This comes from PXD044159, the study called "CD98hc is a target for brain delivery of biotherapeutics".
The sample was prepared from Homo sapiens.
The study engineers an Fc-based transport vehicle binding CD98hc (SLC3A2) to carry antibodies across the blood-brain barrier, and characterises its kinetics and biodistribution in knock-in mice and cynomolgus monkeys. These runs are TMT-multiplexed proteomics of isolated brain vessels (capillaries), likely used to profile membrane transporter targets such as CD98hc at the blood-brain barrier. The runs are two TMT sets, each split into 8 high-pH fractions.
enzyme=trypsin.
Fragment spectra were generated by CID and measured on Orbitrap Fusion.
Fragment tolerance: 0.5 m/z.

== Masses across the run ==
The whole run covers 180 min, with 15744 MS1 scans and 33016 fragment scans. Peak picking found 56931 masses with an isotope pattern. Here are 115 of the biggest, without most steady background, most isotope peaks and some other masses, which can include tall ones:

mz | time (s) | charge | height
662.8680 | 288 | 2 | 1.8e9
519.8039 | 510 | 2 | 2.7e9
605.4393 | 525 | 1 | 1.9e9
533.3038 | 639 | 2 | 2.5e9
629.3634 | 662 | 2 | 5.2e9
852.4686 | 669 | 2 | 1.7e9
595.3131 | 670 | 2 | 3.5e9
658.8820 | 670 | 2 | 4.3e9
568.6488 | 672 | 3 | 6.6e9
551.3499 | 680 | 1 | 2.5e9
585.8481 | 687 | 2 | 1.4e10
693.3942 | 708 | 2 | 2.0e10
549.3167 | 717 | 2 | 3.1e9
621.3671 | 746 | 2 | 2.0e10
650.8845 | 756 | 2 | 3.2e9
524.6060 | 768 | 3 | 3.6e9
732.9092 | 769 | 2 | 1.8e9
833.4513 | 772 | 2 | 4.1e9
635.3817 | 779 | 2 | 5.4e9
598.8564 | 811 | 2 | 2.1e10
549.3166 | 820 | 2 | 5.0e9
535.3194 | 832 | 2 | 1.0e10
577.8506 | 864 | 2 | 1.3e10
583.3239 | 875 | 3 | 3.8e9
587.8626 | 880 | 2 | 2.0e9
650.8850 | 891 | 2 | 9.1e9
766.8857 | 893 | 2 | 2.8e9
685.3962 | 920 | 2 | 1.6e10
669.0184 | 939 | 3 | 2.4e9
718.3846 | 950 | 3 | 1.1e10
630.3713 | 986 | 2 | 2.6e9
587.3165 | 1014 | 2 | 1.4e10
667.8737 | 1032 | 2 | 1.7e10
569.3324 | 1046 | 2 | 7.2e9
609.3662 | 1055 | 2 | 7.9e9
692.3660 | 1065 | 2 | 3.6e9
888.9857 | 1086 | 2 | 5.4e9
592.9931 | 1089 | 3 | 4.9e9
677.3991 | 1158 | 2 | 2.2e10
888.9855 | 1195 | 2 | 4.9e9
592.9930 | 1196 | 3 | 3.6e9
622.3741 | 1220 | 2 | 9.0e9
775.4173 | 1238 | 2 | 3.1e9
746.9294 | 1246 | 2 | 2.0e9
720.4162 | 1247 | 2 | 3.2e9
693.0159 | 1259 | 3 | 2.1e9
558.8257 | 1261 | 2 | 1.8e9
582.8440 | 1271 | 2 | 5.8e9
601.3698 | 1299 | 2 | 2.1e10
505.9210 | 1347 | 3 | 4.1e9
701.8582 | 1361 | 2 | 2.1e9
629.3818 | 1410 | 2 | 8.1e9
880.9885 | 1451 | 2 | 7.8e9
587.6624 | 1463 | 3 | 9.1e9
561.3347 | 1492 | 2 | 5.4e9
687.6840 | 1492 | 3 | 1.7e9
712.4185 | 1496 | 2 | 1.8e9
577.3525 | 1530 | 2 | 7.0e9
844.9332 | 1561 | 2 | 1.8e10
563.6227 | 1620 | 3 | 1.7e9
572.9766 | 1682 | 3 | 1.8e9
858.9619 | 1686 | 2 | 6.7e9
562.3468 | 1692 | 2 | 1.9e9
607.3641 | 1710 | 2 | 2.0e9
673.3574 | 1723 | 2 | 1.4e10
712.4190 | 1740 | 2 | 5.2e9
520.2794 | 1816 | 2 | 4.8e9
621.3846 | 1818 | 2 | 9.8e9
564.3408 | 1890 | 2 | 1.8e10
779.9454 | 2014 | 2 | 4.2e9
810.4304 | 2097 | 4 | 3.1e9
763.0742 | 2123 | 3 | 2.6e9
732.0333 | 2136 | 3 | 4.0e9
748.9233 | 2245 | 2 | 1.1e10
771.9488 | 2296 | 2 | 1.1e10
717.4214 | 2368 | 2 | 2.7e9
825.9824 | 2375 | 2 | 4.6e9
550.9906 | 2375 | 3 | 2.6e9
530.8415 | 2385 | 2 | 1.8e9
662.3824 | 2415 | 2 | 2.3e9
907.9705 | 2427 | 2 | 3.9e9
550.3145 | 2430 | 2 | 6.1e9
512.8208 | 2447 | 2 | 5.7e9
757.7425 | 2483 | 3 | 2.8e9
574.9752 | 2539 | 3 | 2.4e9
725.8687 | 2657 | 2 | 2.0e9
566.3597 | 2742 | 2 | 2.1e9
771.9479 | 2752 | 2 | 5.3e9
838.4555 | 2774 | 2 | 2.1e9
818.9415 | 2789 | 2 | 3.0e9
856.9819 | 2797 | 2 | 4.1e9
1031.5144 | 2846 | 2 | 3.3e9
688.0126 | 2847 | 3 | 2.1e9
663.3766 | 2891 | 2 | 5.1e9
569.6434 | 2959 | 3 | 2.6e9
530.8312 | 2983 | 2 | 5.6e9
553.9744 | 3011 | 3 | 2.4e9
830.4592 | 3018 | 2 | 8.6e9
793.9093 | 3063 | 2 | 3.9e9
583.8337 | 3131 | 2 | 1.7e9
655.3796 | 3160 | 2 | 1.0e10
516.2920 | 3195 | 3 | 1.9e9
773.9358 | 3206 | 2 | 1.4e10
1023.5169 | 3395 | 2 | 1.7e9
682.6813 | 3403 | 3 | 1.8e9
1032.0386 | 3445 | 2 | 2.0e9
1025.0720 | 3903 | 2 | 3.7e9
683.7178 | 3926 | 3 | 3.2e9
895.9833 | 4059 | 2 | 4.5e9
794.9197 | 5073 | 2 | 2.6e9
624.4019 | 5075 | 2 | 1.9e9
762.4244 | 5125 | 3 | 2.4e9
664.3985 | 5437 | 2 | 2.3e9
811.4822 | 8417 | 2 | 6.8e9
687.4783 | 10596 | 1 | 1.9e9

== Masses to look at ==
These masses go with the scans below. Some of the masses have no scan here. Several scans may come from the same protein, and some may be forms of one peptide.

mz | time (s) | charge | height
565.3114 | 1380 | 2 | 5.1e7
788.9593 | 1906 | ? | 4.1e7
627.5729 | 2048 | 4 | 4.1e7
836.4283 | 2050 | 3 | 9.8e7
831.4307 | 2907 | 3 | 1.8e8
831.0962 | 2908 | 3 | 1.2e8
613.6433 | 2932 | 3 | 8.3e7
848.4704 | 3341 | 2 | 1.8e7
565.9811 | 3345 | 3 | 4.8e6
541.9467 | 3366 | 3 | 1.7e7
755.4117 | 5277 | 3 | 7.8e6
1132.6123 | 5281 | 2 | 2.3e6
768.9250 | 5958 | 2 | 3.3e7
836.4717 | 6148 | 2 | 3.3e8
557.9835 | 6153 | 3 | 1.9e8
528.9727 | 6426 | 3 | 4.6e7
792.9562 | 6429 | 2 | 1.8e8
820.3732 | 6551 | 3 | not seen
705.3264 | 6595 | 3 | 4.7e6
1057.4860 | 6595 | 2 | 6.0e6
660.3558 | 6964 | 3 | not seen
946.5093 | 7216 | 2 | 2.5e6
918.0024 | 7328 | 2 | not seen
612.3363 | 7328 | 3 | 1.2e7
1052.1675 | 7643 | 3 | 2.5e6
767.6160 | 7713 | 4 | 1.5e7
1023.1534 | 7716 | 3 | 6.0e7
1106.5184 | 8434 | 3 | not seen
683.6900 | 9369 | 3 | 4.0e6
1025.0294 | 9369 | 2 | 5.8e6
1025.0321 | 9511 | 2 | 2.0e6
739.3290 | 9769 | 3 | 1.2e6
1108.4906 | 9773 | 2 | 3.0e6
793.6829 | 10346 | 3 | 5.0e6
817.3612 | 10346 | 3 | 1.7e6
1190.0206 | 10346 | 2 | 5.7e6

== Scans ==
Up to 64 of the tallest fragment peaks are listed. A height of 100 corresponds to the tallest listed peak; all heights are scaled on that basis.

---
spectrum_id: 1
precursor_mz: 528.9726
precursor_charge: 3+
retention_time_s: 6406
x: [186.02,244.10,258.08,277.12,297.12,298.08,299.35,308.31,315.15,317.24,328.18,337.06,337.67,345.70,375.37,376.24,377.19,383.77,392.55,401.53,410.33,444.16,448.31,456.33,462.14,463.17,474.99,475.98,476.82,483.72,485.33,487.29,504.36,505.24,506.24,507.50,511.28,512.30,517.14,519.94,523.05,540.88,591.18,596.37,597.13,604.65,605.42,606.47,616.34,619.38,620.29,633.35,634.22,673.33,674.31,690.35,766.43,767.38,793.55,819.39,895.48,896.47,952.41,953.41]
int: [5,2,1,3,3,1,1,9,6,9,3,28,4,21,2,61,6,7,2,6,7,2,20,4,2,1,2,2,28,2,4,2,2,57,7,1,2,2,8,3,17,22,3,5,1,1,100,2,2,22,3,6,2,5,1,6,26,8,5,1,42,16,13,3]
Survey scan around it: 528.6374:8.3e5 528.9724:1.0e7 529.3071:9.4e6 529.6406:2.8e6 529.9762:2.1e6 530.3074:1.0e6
Marked peaks:
y1 +K[+229.1629]: 376.24
y2 +E: 505.24
y3 +Q: 633.35
y3^2: 317.24
y4 +G: 690.35
y4^2: 345.70
y5 +E: 819.39
y5^2: 410.33
y6^2 +F: 483.72
b2 +[+229.1629]-LL: 456.33
b3 +Y: 619.38
b4 +F: 766.43
b4^2: 383.77
b5 +E: 895.48
b5^2: 448.31
b6 +G: 952.41
b6^2: 476.82
b7^2 +Q: 540.88
b8^2 +E: 605.42
y2-H2O: 487.29
y4-NH3: 673.33
b8-H2O^2: 596.37
a1: 315.15
y4-NH3^2 or y4-H2O^2: 337.06
precursor-H2O^3: 523.05
y1 13C: 377.19
y2 13C: 506.24
b3 13C: 620.29
y3 13C: 634.22
y4-NH3 13C: 674.31
b4 13C: 767.38
b5 13C: 896.47
b6 13C: 953.41
Putative IDs:
- [+229.1629]-LLYFEGQEK[+229.1629] - high

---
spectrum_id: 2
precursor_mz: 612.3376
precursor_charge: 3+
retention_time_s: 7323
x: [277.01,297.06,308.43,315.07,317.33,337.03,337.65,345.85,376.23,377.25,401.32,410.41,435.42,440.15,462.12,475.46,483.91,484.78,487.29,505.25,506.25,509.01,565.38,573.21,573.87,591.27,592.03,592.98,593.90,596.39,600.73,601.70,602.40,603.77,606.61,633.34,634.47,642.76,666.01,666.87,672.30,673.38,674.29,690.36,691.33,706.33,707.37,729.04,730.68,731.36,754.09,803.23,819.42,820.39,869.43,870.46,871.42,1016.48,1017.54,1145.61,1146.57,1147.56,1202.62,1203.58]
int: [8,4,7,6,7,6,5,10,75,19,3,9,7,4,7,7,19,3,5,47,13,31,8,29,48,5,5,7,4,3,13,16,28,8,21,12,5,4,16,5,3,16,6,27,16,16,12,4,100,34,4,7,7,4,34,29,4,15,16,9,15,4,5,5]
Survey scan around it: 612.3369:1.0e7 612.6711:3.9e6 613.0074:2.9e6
Relative to scan 1, the neutral mass is about 250.09 Da heavier. Shared peaks include that scan's y2, y3, y3^2, y4, y4^2, y5, y5^2 and y6^2. Shifted by that mass, divided by the ion's charge: that scan's b2 to 706.33 (b4 here), b3 to 869.43 (b5 here), b4 to 1016.48 (b6 here), b4^2 to 509.01 (b6^2 here), b5 to 1145.61 (b7 here).
Marked peaks:
y1 +K[+229.1629]: 376.23
y2 +E: 505.25
y3 +Q: 633.34
y3^2: 317.33
y4 +G: 690.36
y4^2: 345.85
y5 +E: 819.42
y5^2: 410.41
y6^2 +F: 483.91
b4: 706.33
b5 +Y: 869.43
b5^2: 435.42
b6 +F: 1016.48
b6^2: 509.01
b7 +E: 1145.61
b7^2: 573.21
b8 +G: 1202.62
b8^2: 601.70
b9^2 +Q: 666.01
b10^2 +E: 730.68
y2-H2O: 487.29
y4-H2O: 672.30
y4-NH3: 673.38
b2-H2O: 462.12
y7^2 or a3: 565.38
precursor-H2O^3: 606.61
y1 13C: 377.25
y2 13C: 506.25
y3 13C: 634.47
y4-NH3 13C: 674.29
y4 13C: 691.33
y5 13C: 820.39
Putative IDs:
- [+229.1629]-YSLLYFEGQEK[+229.1629] - high

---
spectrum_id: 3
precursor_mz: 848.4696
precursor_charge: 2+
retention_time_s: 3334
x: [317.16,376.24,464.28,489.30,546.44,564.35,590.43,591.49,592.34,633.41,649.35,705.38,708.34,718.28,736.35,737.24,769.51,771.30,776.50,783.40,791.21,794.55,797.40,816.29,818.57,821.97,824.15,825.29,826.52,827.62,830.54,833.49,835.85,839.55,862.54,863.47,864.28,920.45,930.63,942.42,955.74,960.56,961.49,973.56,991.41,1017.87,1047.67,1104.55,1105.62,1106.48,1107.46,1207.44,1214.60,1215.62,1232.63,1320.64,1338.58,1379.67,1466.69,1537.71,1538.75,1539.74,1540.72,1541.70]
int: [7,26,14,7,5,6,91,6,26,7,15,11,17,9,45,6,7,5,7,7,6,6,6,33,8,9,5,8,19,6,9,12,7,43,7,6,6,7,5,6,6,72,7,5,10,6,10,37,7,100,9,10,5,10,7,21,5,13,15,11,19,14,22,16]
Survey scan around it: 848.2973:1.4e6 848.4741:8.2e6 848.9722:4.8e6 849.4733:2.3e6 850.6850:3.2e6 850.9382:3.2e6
Marked peaks:
y1 +K[+229.1629]: 376.24
y2 +L: 489.30
y3 +T: 590.43
y4 +D: 705.38
y5 +A: 776.50
y7 +PS: 960.56
y8 +S: 1047.67
y9 +G: 1104.55
y10 +Q: 1232.63
y11 +F: 1379.67
b1 +[+229.1629]-S: 317.16
b2 +F: 464.28
b3 +Q: 592.34
b4 +G: 649.35
b5 +S: 736.35
b6 +P: 833.49
b7 +S: 920.45
b8 +A: 991.41
b9 +D: 1106.48
b10 +T: 1207.44
b11 +L: 1320.64
y10-H2O: 1214.60
y10-NH3: 1215.62
b5-H2O: 718.28
b8-H2O: 973.56
a3: 564.35
a5: 708.34
precursor-H2O^2: 839.55
y3 13C: 591.49
b5 13C: 737.24
y7 13C: 961.49
y9 13C: 1105.62
b9 13C: 1107.46
Putative IDs:
- [+229.1629]-SFQGSPSADTLK[+229.1629] - high

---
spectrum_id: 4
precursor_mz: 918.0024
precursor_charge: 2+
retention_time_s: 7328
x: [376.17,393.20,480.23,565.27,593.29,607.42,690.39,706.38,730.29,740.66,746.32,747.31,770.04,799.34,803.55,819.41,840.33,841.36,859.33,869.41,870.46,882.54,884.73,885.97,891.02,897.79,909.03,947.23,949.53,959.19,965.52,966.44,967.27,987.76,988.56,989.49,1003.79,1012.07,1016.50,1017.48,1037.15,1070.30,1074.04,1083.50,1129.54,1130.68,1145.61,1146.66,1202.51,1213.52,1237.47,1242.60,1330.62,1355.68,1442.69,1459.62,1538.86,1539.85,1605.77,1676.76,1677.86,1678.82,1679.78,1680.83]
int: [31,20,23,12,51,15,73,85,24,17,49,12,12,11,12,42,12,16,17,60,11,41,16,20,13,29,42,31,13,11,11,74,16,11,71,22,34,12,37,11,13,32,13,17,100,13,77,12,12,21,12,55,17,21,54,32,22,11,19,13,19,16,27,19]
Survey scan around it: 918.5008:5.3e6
Same neutral mass as scan 2, in a different charge state and at about the same time. Recurring here: scan 2's b4, b5, b6, b7, b8, y1, y4 and y5.
Marked peaks:
y1 +K[+229.1629]: 376.17
y4 +GQE: 690.39
y5 +E: 819.41
y6 +F: 966.44
y7 +Y: 1129.54
y8 +L: 1242.60
y9 +L: 1355.68
y10 +S: 1442.69
b1 +[+229.1629]-Y: 393.20
b2 +S: 480.23
b3 +L: 593.29
b4 +L: 706.38
b5 +Y: 869.41
b6 +F: 1016.50
b7 +E: 1145.61
b8 +G: 1202.51
b9 +Q: 1330.62
b10 +E: 1459.62
a3: 565.27
precursor-H2O^2: 909.03
b5 13C: 870.46
y6 13C: 967.27
b6 13C: 1017.48
y7 13C: 1130.68
b7 13C: 1146.66
Putative IDs:
- [+229.1629]-YSLLYFEGQEK[+229.1629] - high

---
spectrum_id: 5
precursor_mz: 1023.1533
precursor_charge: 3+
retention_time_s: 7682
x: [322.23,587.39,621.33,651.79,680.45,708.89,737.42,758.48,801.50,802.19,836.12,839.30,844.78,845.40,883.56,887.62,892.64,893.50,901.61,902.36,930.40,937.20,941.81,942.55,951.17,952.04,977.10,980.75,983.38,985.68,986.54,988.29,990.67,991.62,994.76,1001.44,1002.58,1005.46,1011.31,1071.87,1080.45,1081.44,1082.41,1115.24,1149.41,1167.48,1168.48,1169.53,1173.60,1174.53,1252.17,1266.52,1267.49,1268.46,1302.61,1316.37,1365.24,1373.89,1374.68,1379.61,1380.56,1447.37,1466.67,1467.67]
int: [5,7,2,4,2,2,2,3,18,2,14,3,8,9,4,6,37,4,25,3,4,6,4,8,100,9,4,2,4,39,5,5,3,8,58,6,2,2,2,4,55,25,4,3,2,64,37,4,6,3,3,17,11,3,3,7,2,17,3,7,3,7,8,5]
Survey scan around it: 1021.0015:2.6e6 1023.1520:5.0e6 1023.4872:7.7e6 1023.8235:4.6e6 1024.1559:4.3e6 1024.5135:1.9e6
Marked peaks:
y2 +FR: 322.23
y6: 839.30
y8 +GS: 983.38
y9 +P: 1080.45
y10 +S: 1167.48
y11 +V: 1266.52
y12 +L: 1379.61
y13 +S: 1466.67
y17^2: 883.56
y19^2 +DE: 1005.46
b3 +[+229.1629]-FLM: 621.33
b4 +H: 758.48
b6 +TA: 930.40
b7 +A: 1001.44
b9 +GD: 1173.60
b9^2: 587.39
b10 +E: 1302.61
b10^2: 651.79
b11^2 +G: 680.45
b12^2 +G: 708.89
b13^2 +G: 737.42
b14^2 +Q: 801.50
b15^2 +S: 845.40
b16^2 +L: 901.61
b17^2 +V: 951.17
b18^2 +S: 994.76
b21^2 +PGS: 1115.24
b25^2: 1373.89
b26^2 +F: 1447.37
y10-H2O: 1149.41
b15-H2O^2: 836.12
b16-H2O^2: 892.64
b18-H2O^2: 985.68
b7 13C: 1002.58
y9 13C: 1081.44
y10 13C: 1168.48
b9 13C: 1174.53
y11 13C: 1267.49
y12 13C: 1380.56
y13 13C: 1467.67
Putative IDs:
- [+229.1629]-FLMHTAAGDEGGGQSLVSPGSC[+57.0215]LEDFR - high

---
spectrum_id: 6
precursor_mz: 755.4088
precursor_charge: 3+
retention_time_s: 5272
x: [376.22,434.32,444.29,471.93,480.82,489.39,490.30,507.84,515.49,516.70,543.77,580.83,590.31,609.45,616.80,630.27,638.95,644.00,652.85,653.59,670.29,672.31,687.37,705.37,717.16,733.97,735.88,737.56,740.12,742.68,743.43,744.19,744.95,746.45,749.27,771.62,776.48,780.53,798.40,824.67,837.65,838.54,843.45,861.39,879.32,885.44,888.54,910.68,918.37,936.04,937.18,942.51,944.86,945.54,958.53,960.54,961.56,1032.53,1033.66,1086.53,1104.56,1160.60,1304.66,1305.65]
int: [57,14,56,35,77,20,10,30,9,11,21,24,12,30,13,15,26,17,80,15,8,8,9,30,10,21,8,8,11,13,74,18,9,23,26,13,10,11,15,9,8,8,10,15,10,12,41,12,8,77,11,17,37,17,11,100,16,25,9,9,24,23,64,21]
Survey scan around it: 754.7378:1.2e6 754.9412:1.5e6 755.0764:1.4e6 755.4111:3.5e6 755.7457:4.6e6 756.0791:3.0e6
Relative to scan 3, the neutral mass is about 568.28 Da heavier. Recurring here: scan 3's y1, y2, y3, y4, y5, y7 and y9. Shifted by that mass: that scan's b1 to 885.44 (b6 here), b2 to 1032.53 (b7 here), b3 to 1160.60 (b8 here), b5 to 1304.66 (b10 here).
Marked peaks:
y1 +K[+229.1629]: 376.22
y2 +L: 489.39
y3 +T: 590.31
y4 +D: 705.37
y5 +A: 776.48
y7 +PS: 960.54
y7^2: 480.82
y9 +GS: 1104.56
y10^2 +Q: 616.80
y12^2 +SF: 733.97
b2 +[+229.1629]-TI: 444.29
b4 +PE: 670.29
b5 +Q: 798.40
b6 +S: 885.44
b7 +F: 1032.53
b8 +Q: 1160.60
b8^2: 580.83
b9^2 +G: 609.45
b10 +S: 1304.66
b10^2: 652.85
b15^2: 888.54
b16^2 +L: 944.86
y4-H2O: 687.37
y7-H2O: 942.51
b10-H2O^2: 644.00
b12-H2O^2: 735.88
b13-H2O^2: 771.62
b16-H2O^2: 936.04
b13^2 or b5-H2O: 780.53
y7 13C: 961.56
b7 13C: 1033.66
b10 13C: 1305.65
Putative IDs:
- [+229.1629]-TIPEQSFQGSPSADTLK[+229.1629] - high

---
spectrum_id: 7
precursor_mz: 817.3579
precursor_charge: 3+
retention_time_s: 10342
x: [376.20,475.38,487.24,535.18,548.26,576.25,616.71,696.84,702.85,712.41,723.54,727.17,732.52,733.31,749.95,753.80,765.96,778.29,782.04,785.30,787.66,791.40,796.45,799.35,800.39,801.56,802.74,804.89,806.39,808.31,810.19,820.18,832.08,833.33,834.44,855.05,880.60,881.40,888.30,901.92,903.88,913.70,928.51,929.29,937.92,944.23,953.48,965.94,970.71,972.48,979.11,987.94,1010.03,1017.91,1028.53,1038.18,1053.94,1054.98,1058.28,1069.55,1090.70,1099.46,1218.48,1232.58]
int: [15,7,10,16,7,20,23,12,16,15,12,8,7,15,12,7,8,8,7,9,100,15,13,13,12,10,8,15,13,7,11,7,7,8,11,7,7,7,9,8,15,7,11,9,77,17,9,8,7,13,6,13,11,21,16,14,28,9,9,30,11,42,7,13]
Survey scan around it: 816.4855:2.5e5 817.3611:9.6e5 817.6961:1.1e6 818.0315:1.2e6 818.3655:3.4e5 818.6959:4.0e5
Marked peaks:
y4: 576.25
y8: 944.23
y9 +N: 1058.28
y10 +C[+57.0215]: 1218.48
b4: 712.41
b7 +PFL: 1069.55
b8 +Y: 1232.58
b9^2 +C[+57.0215]: 696.84
b10^2 +N: 753.80
b13^2 +PGD: 888.30
b14^2 +V: 937.92
b15^2 +C[+57.0215]: 1017.91
b16^2 +Y: 1099.46
b5-H2O: 791.40
b16-H2O^2: 1090.70
a6: 928.51
Putative IDs:
- [+229.1629]-FSTM[+15.9949]PFLYC[+57.0215]NPGDVC[+57.0215]YYA - fairly high

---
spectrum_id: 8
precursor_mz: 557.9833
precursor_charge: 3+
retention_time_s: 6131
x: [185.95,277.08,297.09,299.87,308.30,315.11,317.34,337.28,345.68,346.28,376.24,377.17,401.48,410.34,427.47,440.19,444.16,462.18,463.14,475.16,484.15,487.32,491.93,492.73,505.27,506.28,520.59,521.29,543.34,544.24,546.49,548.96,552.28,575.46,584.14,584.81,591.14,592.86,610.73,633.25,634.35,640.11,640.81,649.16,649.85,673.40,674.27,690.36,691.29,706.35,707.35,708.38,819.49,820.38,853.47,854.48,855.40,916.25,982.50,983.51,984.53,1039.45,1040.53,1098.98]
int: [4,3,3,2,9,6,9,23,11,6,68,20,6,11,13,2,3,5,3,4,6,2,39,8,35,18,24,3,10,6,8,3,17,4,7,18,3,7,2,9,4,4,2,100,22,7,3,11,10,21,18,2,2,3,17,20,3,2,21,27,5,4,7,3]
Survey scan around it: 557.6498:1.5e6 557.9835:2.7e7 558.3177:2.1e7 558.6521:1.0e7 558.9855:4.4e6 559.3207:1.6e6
Compared with scan 1, this peptide measures about 87.03 Da heavier. Recurring here: scan 1's y1, y2, y3, y4, y4^2, y5 and y5^2. Shifted by that mass, divided by the ion's charge: that scan's b2 to 543.34 (b3 here), b3 to 706.35 (b4 here), b4 to 853.47 (b5 here), b4^2 to 427.47 (b5^2 here), b5 to 982.50 (b6 here).
Marked peaks:
y1 +K[+229.1629]: 376.24
y2 +E: 505.27
y3 +Q: 633.25
y4 +G: 690.36
y4^2: 345.68
y5 +E: 819.49
y5^2: 410.34
b3 +[+229.1629]-SLL: 543.34
b4 +Y: 706.35
b5 +F: 853.47
b5^2: 427.47
b6 +E: 982.50
b6^2: 491.93
b7 +G: 1039.45
b7^2: 520.59
b8^2 +Q: 584.81
b9^2 +E: 649.16
y2-H2O: 487.32
y4-NH3: 673.40
y3^2 or b1: 317.34
precursor-H2O^3: 552.28
y1 13C: 377.17
y3 13C: 634.35
y4-NH3 13C: 674.27
Putative IDs:
- [+229.1629]-SLLYFEGQEK[+229.1629] - high

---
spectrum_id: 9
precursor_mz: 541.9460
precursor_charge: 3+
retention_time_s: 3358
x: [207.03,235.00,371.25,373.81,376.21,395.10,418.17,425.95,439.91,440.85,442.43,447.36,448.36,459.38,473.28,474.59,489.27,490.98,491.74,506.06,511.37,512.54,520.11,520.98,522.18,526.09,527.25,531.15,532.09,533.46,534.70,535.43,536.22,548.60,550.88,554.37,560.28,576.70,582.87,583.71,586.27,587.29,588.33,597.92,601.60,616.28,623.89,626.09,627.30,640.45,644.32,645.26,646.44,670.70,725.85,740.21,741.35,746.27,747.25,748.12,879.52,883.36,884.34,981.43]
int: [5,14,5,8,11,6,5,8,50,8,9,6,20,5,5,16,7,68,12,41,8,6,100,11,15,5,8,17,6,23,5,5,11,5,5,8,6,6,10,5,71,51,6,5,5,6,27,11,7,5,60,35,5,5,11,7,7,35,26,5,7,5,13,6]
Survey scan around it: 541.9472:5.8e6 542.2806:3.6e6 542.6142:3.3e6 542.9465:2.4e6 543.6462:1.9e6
Marked peaks:
y3 +GWR: 418.17
y4 +A: 489.27
y5 +P: 586.27
y6 +C[+57.0215]: 746.27
y6^2: 373.81
y7 +H: 883.36
y7^2: 442.43
y8^2 +P: 490.98
y11^2 +VSI: 640.45
b3 +[+229.1629]-DVS: 531.15
b4 +I: 644.32
b5 +P: 741.35
b6^2 +H: 439.91
b7^2 +C[+57.0215]: 520.11
b11^2: 725.85
precursor-H2O^3: 536.22
b3 13C: 532.09
Putative IDs:
- [+229.1629]-DVSIPHC[+57.0215]PAGWR - high

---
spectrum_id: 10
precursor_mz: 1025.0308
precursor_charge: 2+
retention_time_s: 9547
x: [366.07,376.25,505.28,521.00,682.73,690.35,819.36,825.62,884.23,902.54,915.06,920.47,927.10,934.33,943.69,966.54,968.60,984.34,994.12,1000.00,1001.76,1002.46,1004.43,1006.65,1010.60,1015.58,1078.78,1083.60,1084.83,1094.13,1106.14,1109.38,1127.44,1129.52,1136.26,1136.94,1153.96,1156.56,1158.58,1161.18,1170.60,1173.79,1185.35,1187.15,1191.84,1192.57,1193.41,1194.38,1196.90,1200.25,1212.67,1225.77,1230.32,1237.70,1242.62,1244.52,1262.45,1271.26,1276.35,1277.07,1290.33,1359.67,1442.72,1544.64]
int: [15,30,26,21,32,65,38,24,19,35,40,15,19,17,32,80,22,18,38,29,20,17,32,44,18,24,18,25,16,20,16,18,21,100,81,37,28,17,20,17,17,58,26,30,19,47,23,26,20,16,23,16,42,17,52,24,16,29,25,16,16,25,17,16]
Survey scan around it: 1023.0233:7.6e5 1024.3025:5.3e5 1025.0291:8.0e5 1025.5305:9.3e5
Compared with scan 2, this peptide measures about 214.06 Da heavier. The peaks in common include scan 2's y1, y2, y4 and y5. Shifted by that mass: scan 2's b4 to 920.47 (b8 here), b5 to 1083.60 (b9 here), b7 to 1359.67 (b11 here).
Marked peaks:
y1 +K[+229.1629]: 376.25
y2 +E: 505.28
y4 +GQ: 690.35
y5 +E: 819.36
y6 +F: 966.54
y7 +Y: 1129.52
y8 +L: 1242.62
y10 +SL: 1442.72
y14^2: 968.60
b8: 920.47
b9 +Y: 1083.60
b11 +FE: 1359.67
b13 +GQ: 1544.64
Putative IDs:
- LWSGYSLLYFEGQEK[+229.1629] - high

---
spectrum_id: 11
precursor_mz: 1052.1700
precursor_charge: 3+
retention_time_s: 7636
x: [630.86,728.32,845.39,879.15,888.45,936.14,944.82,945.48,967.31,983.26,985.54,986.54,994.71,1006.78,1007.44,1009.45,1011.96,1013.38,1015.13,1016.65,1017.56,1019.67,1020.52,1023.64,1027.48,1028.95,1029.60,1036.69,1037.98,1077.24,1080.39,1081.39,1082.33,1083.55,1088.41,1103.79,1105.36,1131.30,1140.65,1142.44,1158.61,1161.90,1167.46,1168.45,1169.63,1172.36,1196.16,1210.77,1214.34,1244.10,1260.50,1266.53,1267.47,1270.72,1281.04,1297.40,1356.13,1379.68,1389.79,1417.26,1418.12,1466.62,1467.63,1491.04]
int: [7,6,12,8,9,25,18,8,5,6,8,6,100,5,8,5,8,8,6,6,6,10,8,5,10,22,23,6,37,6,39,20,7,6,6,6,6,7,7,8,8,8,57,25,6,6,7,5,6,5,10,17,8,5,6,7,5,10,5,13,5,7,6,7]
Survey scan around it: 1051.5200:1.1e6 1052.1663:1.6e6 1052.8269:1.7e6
Relative to scan 5, this peptide measures about 87.05 Da heavier. The peaks in common include scan 5's y9, y10, y11, y12 and y13. Shifted by that mass, divided by the ion's charge: scan 5's b4 to 845.39 (b5 here), b9 to 1260.50 (b10 here), b9^2 to 630.86 (b10^2 here), b15^2 to 888.45 (b16^2 here), b16^2 to 944.82 (b17^2 here).
Marked peaks:
y9: 1080.39
y10 +S: 1167.46
y11 +V: 1266.53
y12 +L: 1379.68
y13 +S: 1466.62
b5: 845.39
b10: 1260.50
b10^2: 630.86
b16^2: 888.45
b17^2 +L: 944.82
b18^2 +V: 994.71
b19^2 +S: 1037.98
b22^2 +PGS: 1158.61
b26^2: 1417.26
b17-H2O^2: 936.14
b19-H2O^2: 1028.95
y9 13C: 1081.39
y10 13C: 1168.45
y11 13C: 1267.47
y13 13C: 1467.63
Putative IDs:
- [+229.1629]-SFLMHTAAGDEGGGQSLVSPGSC[+57.0215]LEDFR - high

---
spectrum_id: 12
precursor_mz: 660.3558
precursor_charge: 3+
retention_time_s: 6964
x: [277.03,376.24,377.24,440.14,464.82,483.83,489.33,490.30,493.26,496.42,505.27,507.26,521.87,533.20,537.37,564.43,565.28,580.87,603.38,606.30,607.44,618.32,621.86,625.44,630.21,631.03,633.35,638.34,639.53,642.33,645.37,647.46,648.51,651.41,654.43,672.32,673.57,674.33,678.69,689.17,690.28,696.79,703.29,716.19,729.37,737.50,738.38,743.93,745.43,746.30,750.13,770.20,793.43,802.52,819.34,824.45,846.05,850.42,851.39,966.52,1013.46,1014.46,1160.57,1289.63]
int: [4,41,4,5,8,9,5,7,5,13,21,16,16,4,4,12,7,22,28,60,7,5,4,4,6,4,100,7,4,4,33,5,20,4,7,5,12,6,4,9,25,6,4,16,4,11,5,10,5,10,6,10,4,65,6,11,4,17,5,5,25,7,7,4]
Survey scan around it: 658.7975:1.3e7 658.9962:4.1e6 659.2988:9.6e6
Relative to scan 10, this peptide measures about 70.00 Da lighter. Recurring here: scan 10's y1, y2, y4, y5 and y6. Shifted by that mass: that scan's b8 to 850.42 (b6 here), b9 to 1013.46 (b7 here), b11 to 1289.63 (b9 here).
Marked peaks:
y1 +K[+229.1629]: 376.24
y2 +E: 505.27
y3 +Q: 633.35
y4 +G: 690.28
y5 +E: 819.34
y6 +F: 966.52
y6^2: 483.83
y8^2 +LY: 621.86
b3 +[+229.1629]-SGY: 537.37
b5 +SL: 737.50
b6 +L: 850.42
b7 +Y: 1013.46
b7^2: 507.26
b8 +F: 1160.57
b8^2: 580.87
b9 +E: 1289.63
b9^2: 645.37
b12^2 +GQE: 802.52
y4-H2O: 672.32
b4-H2O: 606.30
b12-H2O^2: 793.43
y1 13C: 377.24
b4-H2O 13C: 607.44
b5 13C: 738.38
b6 13C: 851.39
b7 13C: 1014.46
Putative IDs:
- [+229.1629]-SGYSLLYFEGQEK[+229.1629] - high

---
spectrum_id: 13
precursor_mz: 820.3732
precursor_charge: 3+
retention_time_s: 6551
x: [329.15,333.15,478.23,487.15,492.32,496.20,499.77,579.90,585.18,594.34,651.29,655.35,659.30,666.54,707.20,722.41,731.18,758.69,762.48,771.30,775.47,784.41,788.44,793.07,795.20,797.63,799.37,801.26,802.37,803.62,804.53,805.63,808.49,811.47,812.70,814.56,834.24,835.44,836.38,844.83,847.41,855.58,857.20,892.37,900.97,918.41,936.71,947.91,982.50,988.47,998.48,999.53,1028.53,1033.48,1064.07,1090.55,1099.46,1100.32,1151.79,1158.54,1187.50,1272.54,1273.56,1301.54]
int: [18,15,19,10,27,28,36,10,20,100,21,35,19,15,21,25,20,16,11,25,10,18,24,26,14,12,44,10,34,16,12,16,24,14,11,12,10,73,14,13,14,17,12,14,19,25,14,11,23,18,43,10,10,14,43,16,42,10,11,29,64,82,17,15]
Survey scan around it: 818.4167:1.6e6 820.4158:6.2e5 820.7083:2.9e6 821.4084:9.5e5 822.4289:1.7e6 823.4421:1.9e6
Marked peaks:
y3 +ASR: 333.15
y4 +Y: 496.20
y5 +Y: 659.30
y7 +VC[+57.0215]: 918.41
y8 +D: 1033.48
y10 +PG: 1187.50
y10^2: 594.34
y11 +N: 1301.54
y11^2: 651.29
y12^2 +C[+57.0215]: 731.18
b2 +[+229.1629]-TM[+15.9949]: 478.23
b5 +PFL: 835.44
b6 +Y: 998.48
b6^2: 499.77
b7 +C[+57.0215]: 1158.54
b8 +N: 1272.54
b11^2 +PGD: 771.30
b13^2 +VC[+57.0215]: 900.97
b15^2 +YY: 1064.07
b16^2 +A: 1099.46
b11-H2O^2: 762.48
b4 or y12-H2O^2: 722.41
b14^2 or y16-H2O^2: 982.50
y9 or b16-H2O^2: 1090.55
precursor-H2O^3: 814.56
b5 13C: 836.38
b6 13C: 999.53
b8 13C: 1273.56
Putative IDs:
- [+229.1629]-TM[+15.9949]PFLYC[+57.0215]NPGDVC[+57.0215]YYASR - medium
- [+229.1629]-TMP[+15.9949]FLYC[+57.0215]NPGDVC[+57.0215]YYASR - very low

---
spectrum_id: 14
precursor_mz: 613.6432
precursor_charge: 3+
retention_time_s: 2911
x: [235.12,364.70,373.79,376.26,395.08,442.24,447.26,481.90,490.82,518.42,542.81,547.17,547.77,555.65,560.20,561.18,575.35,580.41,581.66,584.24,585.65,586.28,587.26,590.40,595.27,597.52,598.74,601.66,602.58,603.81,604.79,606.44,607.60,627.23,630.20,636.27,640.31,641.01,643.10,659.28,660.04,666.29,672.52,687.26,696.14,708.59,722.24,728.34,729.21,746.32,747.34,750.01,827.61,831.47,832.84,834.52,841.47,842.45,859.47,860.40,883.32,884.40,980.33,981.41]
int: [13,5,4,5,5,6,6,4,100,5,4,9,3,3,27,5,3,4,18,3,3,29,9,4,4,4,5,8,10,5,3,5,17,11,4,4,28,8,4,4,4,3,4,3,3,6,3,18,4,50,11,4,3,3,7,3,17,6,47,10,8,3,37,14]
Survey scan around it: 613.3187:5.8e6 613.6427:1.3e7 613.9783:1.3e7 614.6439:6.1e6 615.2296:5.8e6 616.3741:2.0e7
Compared with scan 9, this peptide measures about 215.09 Da heavier. Recurring here: scan 9's y5, y7, y7^2, y8^2 and y11^2. Moved by the same mass, divided by the ion's charge: scan 9's b4 to 859.47 (b6 here), b7^2 to 627.23 (b9^2 here).
Marked peaks:
y5: 586.28
y7 +HC[+57.0215]: 883.32
y7^2: 442.24
y8 +P: 980.33
y8^2: 490.82
y11^2 +VSI: 640.31
b3 +[+229.1629]-SQD: 560.20
b4 +V: 659.28
b6 +SI: 859.47
b9^2 +PHC[+57.0215]: 627.23
b13^2: 832.84
b6-H2O: 841.47
y9^2 or b8^2: 547.17
b5-H2O or y6-H2O: 728.34
y6 or b5: 746.32
precursor-H2O^3: 607.60
b3 13C: 561.18
y5 13C: 587.26
b6 13C: 860.40
y7 13C: 884.40
y8 13C: 981.41
Putative IDs:
- [+229.1629]-SQDVSIPHC[+57.0215]PAGWR - high

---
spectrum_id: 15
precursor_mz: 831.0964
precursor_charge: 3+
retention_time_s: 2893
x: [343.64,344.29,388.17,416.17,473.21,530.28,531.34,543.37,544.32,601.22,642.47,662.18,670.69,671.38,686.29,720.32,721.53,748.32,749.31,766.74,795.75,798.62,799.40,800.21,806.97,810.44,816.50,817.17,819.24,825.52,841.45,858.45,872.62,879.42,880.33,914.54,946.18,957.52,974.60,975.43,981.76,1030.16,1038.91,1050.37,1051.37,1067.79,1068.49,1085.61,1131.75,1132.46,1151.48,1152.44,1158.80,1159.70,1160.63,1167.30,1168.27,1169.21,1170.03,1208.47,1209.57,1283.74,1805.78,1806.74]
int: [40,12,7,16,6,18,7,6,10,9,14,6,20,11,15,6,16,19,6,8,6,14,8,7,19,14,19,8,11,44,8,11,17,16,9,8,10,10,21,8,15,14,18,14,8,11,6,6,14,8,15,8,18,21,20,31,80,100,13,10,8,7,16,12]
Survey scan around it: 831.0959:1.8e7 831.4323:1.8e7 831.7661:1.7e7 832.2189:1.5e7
Marked peaks:
y2 +PK[+229.1629]: 473.21
y3 +G: 530.28
y4 +R: 686.29
y4^2: 343.64
y6 +GD: 858.45
y7 +V: 957.52
y9 +GA: 1085.61
y9^2: 543.37
y11 +PT: 1283.74
y11^2: 642.47
y12^2 +G: 670.69
y13^2 +T: 721.53
y15^2 +GN: 806.97
y16^2 +M: 872.62
y17^2 +F: 946.18
y18^2 +G: 974.60
y19^2 +Q: 1038.91
b2 +[+229.1629]-GE: 416.17
b3 +Q: 544.32
b4 +G: 601.22
b5 +F: 748.32
b6 +M: 879.42
b8 +GN: 1050.37
b9 +T: 1151.48
b10 +G: 1208.47
b17: 1805.78
b18^2 +R: 981.76
y6-NH3: 841.45
y9-NH3: 1068.49
a2: 388.17
a5: 720.32
y3 13C: 531.34
b5 13C: 749.31
b6 13C: 880.33
b8 13C: 1051.37
b9 13C: 1152.44
b10 13C: 1209.57
b17 13C: 1806.74
Putative IDs:
- [+229.1629]-GEQGFMGNTGPTGAVGDRGPK[+229.1629] - high

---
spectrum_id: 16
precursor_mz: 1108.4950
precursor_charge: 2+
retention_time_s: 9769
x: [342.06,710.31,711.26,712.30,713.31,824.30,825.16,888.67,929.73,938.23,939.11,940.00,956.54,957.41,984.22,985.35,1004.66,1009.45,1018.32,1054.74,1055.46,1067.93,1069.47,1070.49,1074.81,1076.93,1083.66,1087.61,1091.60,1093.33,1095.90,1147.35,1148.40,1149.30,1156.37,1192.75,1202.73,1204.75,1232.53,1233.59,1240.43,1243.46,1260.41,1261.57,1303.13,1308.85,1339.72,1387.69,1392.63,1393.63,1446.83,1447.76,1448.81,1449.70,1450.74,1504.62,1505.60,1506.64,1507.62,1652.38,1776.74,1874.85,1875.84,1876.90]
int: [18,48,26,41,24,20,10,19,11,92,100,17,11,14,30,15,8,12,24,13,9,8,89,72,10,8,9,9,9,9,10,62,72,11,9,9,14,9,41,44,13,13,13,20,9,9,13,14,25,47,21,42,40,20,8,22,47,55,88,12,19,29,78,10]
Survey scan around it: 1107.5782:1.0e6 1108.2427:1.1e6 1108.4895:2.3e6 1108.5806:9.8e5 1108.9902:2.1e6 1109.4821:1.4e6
Relative to scan 7, this peptide measures about 234.08 Da lighter. The peaks in common include scan 7's b4, b7 and b8. Shifted by that mass: that scan's y4 to 342.06 (y2 here), y8 to 710.31 (y6 here), y9 to 824.30 (y7 here), y10 to 984.22 (y8 here).
Marked peaks:
y2 +C[+57.0215]Y: 342.06
y6: 710.31
y7 +N: 824.30
y8 +C[+57.0215]: 984.22
y9 +Y: 1147.35
y10 +L: 1260.41
y12 +PF: 1504.62
b4: 712.30
b6 +PF: 956.54
b7 +L: 1069.47
b8 +Y: 1232.53
b9 +C[+57.0215]: 1392.63
b10 +N: 1506.64
b14: 1874.85
y10-NH3: 1243.46
y6 13C: 711.26
b4 13C: 713.31
y7 13C: 825.16
y8 13C: 985.35
b7 13C: 1070.49
Putative IDs:
- [+229.1629]-FSTM[+15.9949]PFLYC[+57.0215]NPGDVC[+57.0215]Y - fairly high

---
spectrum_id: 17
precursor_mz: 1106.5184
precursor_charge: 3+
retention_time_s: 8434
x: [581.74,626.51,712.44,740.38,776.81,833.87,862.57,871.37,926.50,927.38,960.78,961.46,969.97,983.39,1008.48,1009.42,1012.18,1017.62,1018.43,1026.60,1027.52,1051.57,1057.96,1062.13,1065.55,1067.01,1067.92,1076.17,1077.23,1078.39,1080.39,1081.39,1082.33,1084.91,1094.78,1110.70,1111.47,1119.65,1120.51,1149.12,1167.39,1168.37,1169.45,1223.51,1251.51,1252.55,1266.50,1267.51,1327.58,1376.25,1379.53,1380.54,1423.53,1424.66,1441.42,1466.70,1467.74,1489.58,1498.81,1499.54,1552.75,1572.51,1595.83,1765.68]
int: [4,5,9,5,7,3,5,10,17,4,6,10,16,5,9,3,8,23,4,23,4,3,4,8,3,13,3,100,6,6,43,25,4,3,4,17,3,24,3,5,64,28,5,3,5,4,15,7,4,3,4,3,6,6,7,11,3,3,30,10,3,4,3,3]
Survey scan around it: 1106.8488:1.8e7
Compared with scan 11, the neutral mass is about 163.05 Da heavier. Shared peaks include scan 11's y9, y10, y11, y12 and y13. Moved by the same mass, divided by the ion's charge: scan 11's b5 to 1008.48 (b6 here), b10 to 1423.53 (b11 here), b10^2 to 712.44 (b11^2 here), b16^2 to 969.97 (b17^2 here), b17^2 to 1026.60 (b18^2 here).
Marked peaks:
y8: 983.39
y9 +P: 1080.39
y10 +S: 1167.39
y11 +V: 1266.50
y12 +L: 1379.53
y13 +S: 1466.70
y17: 1765.68
b4: 740.38
b5 +M: 871.37
b6 +H: 1008.48
b9 +TAA: 1251.51
b11 +GD: 1423.53
b11^2: 712.44
b12 +E: 1552.75
b12^2: 776.81
b14^2 +GG: 833.87
b15^2 +G: 862.57
b16^2 +Q: 926.50
b17^2 +S: 969.97
b18^2 +L: 1026.60
b19^2 +V: 1076.17
b20^2 +S: 1119.65
b27^2: 1498.81
b18-H2O^2: 1017.62
b19-H2O^2: 1067.01
b20-H2O^2: 1110.70
b27-H2O^2: 1489.58
b6 13C: 1009.42
y9 13C: 1081.39
y10 13C: 1168.37
b9 13C: 1252.55
y11 13C: 1267.51
y12 13C: 1380.54
b11 13C: 1424.66
y13 13C: 1467.74
Putative IDs:
- [+229.1629]-YSFLMHTAAGDEGGGQSLVSPGSC[+57.0215]LEDFR - high

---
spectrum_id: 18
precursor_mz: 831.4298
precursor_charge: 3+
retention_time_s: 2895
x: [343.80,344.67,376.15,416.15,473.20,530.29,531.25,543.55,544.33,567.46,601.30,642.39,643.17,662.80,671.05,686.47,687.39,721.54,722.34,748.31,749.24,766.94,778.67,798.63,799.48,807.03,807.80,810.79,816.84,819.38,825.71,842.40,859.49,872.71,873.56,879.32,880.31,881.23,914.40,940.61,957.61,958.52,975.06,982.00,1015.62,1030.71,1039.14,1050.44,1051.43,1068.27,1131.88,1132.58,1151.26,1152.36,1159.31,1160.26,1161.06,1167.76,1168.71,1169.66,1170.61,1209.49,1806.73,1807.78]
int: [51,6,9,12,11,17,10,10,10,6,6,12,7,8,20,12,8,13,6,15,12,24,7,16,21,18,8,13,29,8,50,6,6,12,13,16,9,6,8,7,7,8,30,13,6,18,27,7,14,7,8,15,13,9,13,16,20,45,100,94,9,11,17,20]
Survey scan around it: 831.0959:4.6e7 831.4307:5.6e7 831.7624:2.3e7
Relative to scan 15, the neutral mass is about 1.00 Da heavier. The peaks in common include scan 15's y4^2, y7, y11^2, y12^2, y13^2, y16^2, y18^2 and y19^2.
Marked peaks:
y1 +K[+229.1629]: 376.15
y2 +P: 473.20
y3 +G: 530.29
y4 +R: 686.47
y4^2: 343.80
y7 +VGD: 957.61
y11^2: 642.39
y12^2 +G: 671.05
y13^2 +T: 721.54
y14^2 +N[+0.9840]: 778.67
y16^2 +MG: 872.71
y18^2 +GF: 975.06
y19^2 +Q: 1039.14
b2 +[+229.1629]-GE: 416.15
b3 +Q: 544.33
b4 +G: 601.30
b5 +F: 748.31
b6 +M: 879.32
b8 +GN[+0.9840]: 1051.43
b10 +TG: 1209.49
b17: 1806.73
b18^2 +R: 982.00
y7-NH3: 940.61
precursor-H2O^3: 825.71
b6 13C: 880.31
b17 13C: 1807.78
Putative IDs:
- [+229.1629]-GEQGFMGN[+0.9840]TGPTGAVGDRGPK[+229.1629] - fairly high
- [+229.1629]-GEQGFMGNTGPTGAVGDRGPK[+229.1629] picked at isotope +1 - very low

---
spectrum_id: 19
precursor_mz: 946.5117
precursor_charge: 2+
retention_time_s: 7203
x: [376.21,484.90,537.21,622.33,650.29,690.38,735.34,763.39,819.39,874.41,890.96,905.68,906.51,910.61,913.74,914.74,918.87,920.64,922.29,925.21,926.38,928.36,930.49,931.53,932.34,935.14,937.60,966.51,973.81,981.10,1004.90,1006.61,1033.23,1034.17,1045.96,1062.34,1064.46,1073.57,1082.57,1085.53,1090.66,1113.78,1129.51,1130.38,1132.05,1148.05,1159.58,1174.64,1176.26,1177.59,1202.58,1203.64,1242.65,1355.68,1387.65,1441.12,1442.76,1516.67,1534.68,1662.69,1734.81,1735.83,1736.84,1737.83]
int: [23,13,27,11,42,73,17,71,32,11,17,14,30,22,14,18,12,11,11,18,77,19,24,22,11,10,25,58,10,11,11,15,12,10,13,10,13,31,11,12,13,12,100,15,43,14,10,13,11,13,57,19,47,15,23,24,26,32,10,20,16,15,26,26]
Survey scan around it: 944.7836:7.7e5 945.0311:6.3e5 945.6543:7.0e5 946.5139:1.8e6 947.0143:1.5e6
Compared with scan 2, this peptide measures about 57.02 Da heavier. Recurring here: that scan's y1, y4 and y5. Moved by the same mass: scan 2's b4 to 763.39 (b5 here), b5 to 926.38 (b6 here), b6 to 1073.57 (b7 here), b7 to 1202.58 (b8 here).
Marked peaks:
y1 +K[+229.1629]: 376.21
y4 +GQE: 690.38
y5 +E: 819.39
y6 +F: 966.51
y7 +Y: 1129.51
y8 +L: 1242.65
y9 +L: 1355.68
y10 +S: 1442.76
b3 +[+229.1629]-GYS: 537.21
b4 +L: 650.29
b5 +L: 763.39
b6 +Y: 926.38
b7 +F: 1073.57
b8 +E: 1202.58
b10 +GQ: 1387.65
b11 +E: 1516.67
a4: 622.33
a5: 735.34
precursor-H2O^2: 937.60
y7 13C: 1130.38
b8 13C: 1203.64
Putative IDs:
- [+229.1629]-GYSLLYFEGQEK[+229.1629] - high

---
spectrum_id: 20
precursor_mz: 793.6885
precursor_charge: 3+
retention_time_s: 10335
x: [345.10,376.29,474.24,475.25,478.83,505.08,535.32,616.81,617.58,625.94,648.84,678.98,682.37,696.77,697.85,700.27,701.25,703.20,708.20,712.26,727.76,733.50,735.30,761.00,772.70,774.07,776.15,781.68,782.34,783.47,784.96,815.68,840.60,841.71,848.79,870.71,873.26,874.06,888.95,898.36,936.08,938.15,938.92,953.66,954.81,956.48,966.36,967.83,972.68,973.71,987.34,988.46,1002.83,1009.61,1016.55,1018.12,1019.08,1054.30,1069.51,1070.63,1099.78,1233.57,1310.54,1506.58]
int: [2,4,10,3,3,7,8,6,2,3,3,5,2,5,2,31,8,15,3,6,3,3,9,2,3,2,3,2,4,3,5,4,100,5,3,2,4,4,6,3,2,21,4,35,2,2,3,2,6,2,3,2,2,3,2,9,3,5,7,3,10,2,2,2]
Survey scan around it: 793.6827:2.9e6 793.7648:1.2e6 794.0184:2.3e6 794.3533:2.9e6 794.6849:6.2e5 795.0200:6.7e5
Compared with scan 7, this peptide measures about 71.01 Da lighter. The two peak together, so the shorter may have broken off the longer in the ion source. The peaks in common include scan 7's b4, b7, b9^2, b14^2, b15^2 and b16^2. Moved by the same mass: scan 7's y4 to 505.08 (y3 here), y8 to 873.26 (y7 here), y9 to 987.34 (y8 here).
Marked peaks:
y2 +YY: 345.10
y3 +C[+57.0215]: 505.08
y6 +GDV: 776.15
y7 +P: 873.26
y8 +N: 987.34
y10 +YC[+57.0215]: 1310.54
b4: 712.26
b6 +PF: 956.48
b7 +L: 1069.51
b8^2 +Y: 616.81
b9^2 +C[+57.0215]: 696.77
b10 +N: 1506.58
b14^2: 938.15
b15^2 +C[+57.0215]: 1018.12
b16^2 +Y: 1099.78
y11-H2O^2: 703.20
y8 13C: 988.46
b7 13C: 1070.63
Putative IDs:
- [+229.1629]-FSTM[+15.9949]PFLYC[+57.0215]NPGDVC[+57.0215]YY - fairly high

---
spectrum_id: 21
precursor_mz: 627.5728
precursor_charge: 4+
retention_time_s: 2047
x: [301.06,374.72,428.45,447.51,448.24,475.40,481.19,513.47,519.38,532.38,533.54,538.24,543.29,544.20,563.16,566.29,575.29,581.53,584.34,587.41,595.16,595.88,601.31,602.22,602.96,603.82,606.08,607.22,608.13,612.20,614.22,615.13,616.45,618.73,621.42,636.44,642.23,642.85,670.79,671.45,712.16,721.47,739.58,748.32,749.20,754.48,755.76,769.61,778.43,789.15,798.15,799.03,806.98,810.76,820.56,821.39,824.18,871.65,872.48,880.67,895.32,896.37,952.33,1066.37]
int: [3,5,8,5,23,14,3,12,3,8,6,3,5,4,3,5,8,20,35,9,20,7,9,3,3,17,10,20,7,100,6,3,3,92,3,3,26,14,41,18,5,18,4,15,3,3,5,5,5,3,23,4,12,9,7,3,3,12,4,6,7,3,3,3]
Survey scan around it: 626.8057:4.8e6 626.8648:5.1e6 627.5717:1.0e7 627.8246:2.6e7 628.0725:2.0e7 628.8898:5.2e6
Compared with scan 15, this peptide measures about 15.99 Da heavier. Shared peaks include that scan's b4, b5, y11^2, y12^2, y13^2 and y15^2. Moved by the same mass, divided by the ion's charge: that scan's b6 to 895.32, y16^2 to 880.67.
Marked peaks:
y11^2: 642.23
y12^2 +G: 670.79
y13^2 +T: 721.47
y14^2 +N: 778.43
y15^2 +G: 806.98
y16^2 +M[+15.9949]: 880.67
y16^3: 587.41
b4: 601.31
b5 +F: 748.32
b6 +M[+15.9949]: 895.32
b7 +G: 952.33
y15-H2O^2: 798.15
y16-H2O^2: 871.65
b10-H2O^2: 603.82
y3-NH3 or y14-H2O^3: 513.47
b4-NH3 or b9^2: 584.34
b4 13C: 602.22
b5 13C: 749.20
b6 13C: 896.37
Putative IDs:
- [+229.1629]-GEQGFM[+15.9949]GNTGPTGAVGDRGPK[+229.1629] - fairly high

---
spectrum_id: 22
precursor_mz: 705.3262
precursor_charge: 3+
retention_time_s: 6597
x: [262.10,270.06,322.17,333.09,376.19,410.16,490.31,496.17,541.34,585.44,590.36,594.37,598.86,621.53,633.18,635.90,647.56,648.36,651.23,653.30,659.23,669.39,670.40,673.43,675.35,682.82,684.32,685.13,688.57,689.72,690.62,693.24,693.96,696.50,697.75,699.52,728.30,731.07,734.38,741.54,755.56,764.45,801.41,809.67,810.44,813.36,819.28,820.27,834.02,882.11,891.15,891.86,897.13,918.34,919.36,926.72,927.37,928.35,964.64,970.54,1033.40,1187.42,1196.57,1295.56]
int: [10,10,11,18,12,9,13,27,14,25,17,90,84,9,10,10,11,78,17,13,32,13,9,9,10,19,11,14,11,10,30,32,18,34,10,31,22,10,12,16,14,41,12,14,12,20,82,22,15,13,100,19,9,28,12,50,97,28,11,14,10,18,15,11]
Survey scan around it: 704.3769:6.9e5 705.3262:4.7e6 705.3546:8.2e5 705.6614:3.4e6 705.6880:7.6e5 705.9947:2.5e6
Marked peaks:
y2 +SR: 262.10
y3 +A: 333.09
y4 +Y: 496.17
y5 +Y: 659.23
y6 +C[+57.0215]: 819.28
y6^2: 410.16
y7 +V: 918.34
y8 +D: 1033.40
y10 +PG: 1187.42
y10^2: 594.37
y11^2 +N: 651.23
b2 +[+229.1629]-FL: 490.31
b3 +Y: 653.30
b4 +C[+57.0215]: 813.36
b5 +N: 927.37
b7^2 +PG: 541.34
b8 +D: 1196.57
b8^2: 598.86
b9 +V: 1295.56
b9^2: 648.36
b10^2 +C[+57.0215]: 728.30
b12^2 +YY: 891.15
b13^2 +A: 926.72
b14^2 +S: 970.54
precursor-H2O^3: 699.52
y6 13C: 820.27
y7 13C: 919.36
b5 13C: 928.35
Putative IDs:
- [+229.1629]-FLYC[+57.0215]NPGDVC[+57.0215]YYASR - high

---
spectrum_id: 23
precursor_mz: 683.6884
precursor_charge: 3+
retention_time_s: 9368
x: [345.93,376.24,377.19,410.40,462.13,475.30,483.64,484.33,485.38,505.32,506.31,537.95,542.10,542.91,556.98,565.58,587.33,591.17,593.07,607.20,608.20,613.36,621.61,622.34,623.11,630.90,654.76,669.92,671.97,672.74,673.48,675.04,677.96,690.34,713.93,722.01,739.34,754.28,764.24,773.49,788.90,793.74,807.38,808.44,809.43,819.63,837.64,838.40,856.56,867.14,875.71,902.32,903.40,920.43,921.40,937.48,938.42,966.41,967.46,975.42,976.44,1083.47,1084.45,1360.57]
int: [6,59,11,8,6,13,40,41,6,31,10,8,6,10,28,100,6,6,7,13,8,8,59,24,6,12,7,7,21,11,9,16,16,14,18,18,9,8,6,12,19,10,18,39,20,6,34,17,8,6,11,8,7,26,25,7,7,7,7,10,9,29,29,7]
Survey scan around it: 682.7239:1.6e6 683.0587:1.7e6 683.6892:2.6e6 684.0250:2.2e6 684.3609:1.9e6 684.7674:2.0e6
The same neutral mass as scan 10, in a different charge state, but 3 min earlier. Recurring here: scan 10's b8, b9, y1, y2, y4 and y6.
Marked peaks:
y1 +K[+229.1629]: 376.24
y2 +E: 505.32
y4 +GQ: 690.34
y5^2 +E: 410.40
y6 +F: 966.41
y6^2: 483.64
y7^2 +Y: 565.58
y8^2 +L: 621.61
y10^2 +SL: 722.01
y13^2 +SGY: 875.71
b5: 607.20
b7 +SL: 807.38
b8 +L: 920.43
b9 +Y: 1083.47
b14^2: 837.64
precursor-H2O^3: 677.96
y1 13C: 377.19
y2 13C: 506.31
Putative IDs:
- LWSGYSLLYFEGQEK[+229.1629] - high

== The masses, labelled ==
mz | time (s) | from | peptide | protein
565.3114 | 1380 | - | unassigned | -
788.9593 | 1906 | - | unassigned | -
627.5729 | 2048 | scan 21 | [+229.1629]-GEQGFM[+15.9949]GNTGPTGAVGDRGPK[+229.1629] | COL4A2
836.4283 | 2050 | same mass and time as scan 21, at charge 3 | [+229.1629]-GEQGFM[+15.9949]GNTGPTGAVGDRGPK[+229.1629] | COL4A2
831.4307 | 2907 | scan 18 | [+229.1629]-GEQGFMGN[+0.9840]TGPTGAVGDRGPK[+229.1629] | COL4A2
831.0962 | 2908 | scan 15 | [+229.1629]-GEQGFMGNTGPTGAVGDRGPK[+229.1629] | COL4A2
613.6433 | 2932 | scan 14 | [+229.1629]-SQDVSIPHC[+57.0215]PAGWR | COL4A2
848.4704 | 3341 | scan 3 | [+229.1629]-SFQGSPSADTLK[+229.1629] | COL4A2
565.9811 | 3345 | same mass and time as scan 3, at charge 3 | [+229.1629]-SFQGSPSADTLK[+229.1629] | COL4A2
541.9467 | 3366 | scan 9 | [+229.1629]-DVSIPHC[+57.0215]PAGWR | COL4A2
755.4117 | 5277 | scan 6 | [+229.1629]-TIPEQSFQGSPSADTLK[+229.1629] | COL4A2
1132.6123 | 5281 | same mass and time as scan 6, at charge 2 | [+229.1629]-TIPEQSFQGSPSADTLK[+229.1629] | COL4A2
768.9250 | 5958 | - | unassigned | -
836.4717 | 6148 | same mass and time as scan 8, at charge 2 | [+229.1629]-SLLYFEGQEK[+229.1629] | COL4A2
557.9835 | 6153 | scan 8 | [+229.1629]-SLLYFEGQEK[+229.1629] | COL4A2
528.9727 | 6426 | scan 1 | [+229.1629]-LLYFEGQEK[+229.1629] | COL4A2
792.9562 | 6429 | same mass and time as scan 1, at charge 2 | [+229.1629]-LLYFEGQEK[+229.1629] | COL4A2
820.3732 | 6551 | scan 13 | [+229.1629]-TM[+15.9949]PFLYC[+57.0215]NPGDVC[+57.0215]YYASR (site uncertain) | COL4A2
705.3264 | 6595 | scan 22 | [+229.1629]-FLYC[+57.0215]NPGDVC[+57.0215]YYASR | COL4A2
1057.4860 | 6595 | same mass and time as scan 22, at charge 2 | [+229.1629]-FLYC[+57.0215]NPGDVC[+57.0215]YYASR | COL4A2
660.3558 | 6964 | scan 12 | [+229.1629]-SGYSLLYFEGQEK[+229.1629] | COL4A2
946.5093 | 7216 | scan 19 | [+229.1629]-GYSLLYFEGQEK[+229.1629] | COL4A2
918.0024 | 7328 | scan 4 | [+229.1629]-YSLLYFEGQEK[+229.1629] | COL4A2
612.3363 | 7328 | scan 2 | [+229.1629]-YSLLYFEGQEK[+229.1629] | COL4A2
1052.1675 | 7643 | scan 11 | [+229.1629]-SFLMHTAAGDEGGGQSLVSPGSC[+57.0215]LEDFR | COL4A2
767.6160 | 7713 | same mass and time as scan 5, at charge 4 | [+229.1629]-FLMHTAAGDEGGGQSLVSPGSC[+57.0215]LEDFR | COL4A2
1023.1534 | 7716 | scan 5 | [+229.1629]-FLMHTAAGDEGGGQSLVSPGSC[+57.0215]LEDFR | COL4A2
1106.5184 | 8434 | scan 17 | [+229.1629]-YSFLMHTAAGDEGGGQSLVSPGSC[+57.0215]LEDFR | COL4A2
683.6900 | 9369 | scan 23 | LWSGYSLLYFEGQEK[+229.1629] | COL4A2
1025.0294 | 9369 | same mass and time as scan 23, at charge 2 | LWSGYSLLYFEGQEK[+229.1629] | COL4A2
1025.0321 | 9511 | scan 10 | LWSGYSLLYFEGQEK[+229.1629] | COL4A2
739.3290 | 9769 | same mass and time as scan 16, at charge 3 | [+229.1629]-FSTM[+15.9949]PFLYC[+57.0215]NPGDVC[+57.0215]Y | COL4A2
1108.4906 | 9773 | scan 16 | [+229.1629]-FSTM[+15.9949]PFLYC[+57.0215]NPGDVC[+57.0215]Y | COL4A2
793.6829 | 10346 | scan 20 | [+229.1629]-FSTM[+15.9949]PFLYC[+57.0215]NPGDVC[+57.0215]YY | COL4A2
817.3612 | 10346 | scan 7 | [+229.1629]-FSTM[+15.9949]PFLYC[+57.0215]NPGDVC[+57.0215]YYA | COL4A2
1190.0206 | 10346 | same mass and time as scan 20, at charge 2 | [+229.1629]-FSTM[+15.9949]PFLYC[+57.0215]NPGDVC[+57.0215]YY | COL4A2

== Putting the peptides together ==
- Scans 1, 2, 3, 4, 5, 6, 7, 8, 9, 10, 11, 12, 13, 14, 15, 16, 17, 18, 19, 20, 21, 22 and 23: 19 peptides of Collagen alpha-2(IV) chain (COL4A2, P08572). These scans cover residues 1350-1370, 1511-1525, 1541-1560, 1604-1617, 1623-1651 and 1678-1694 of its 1712 residues.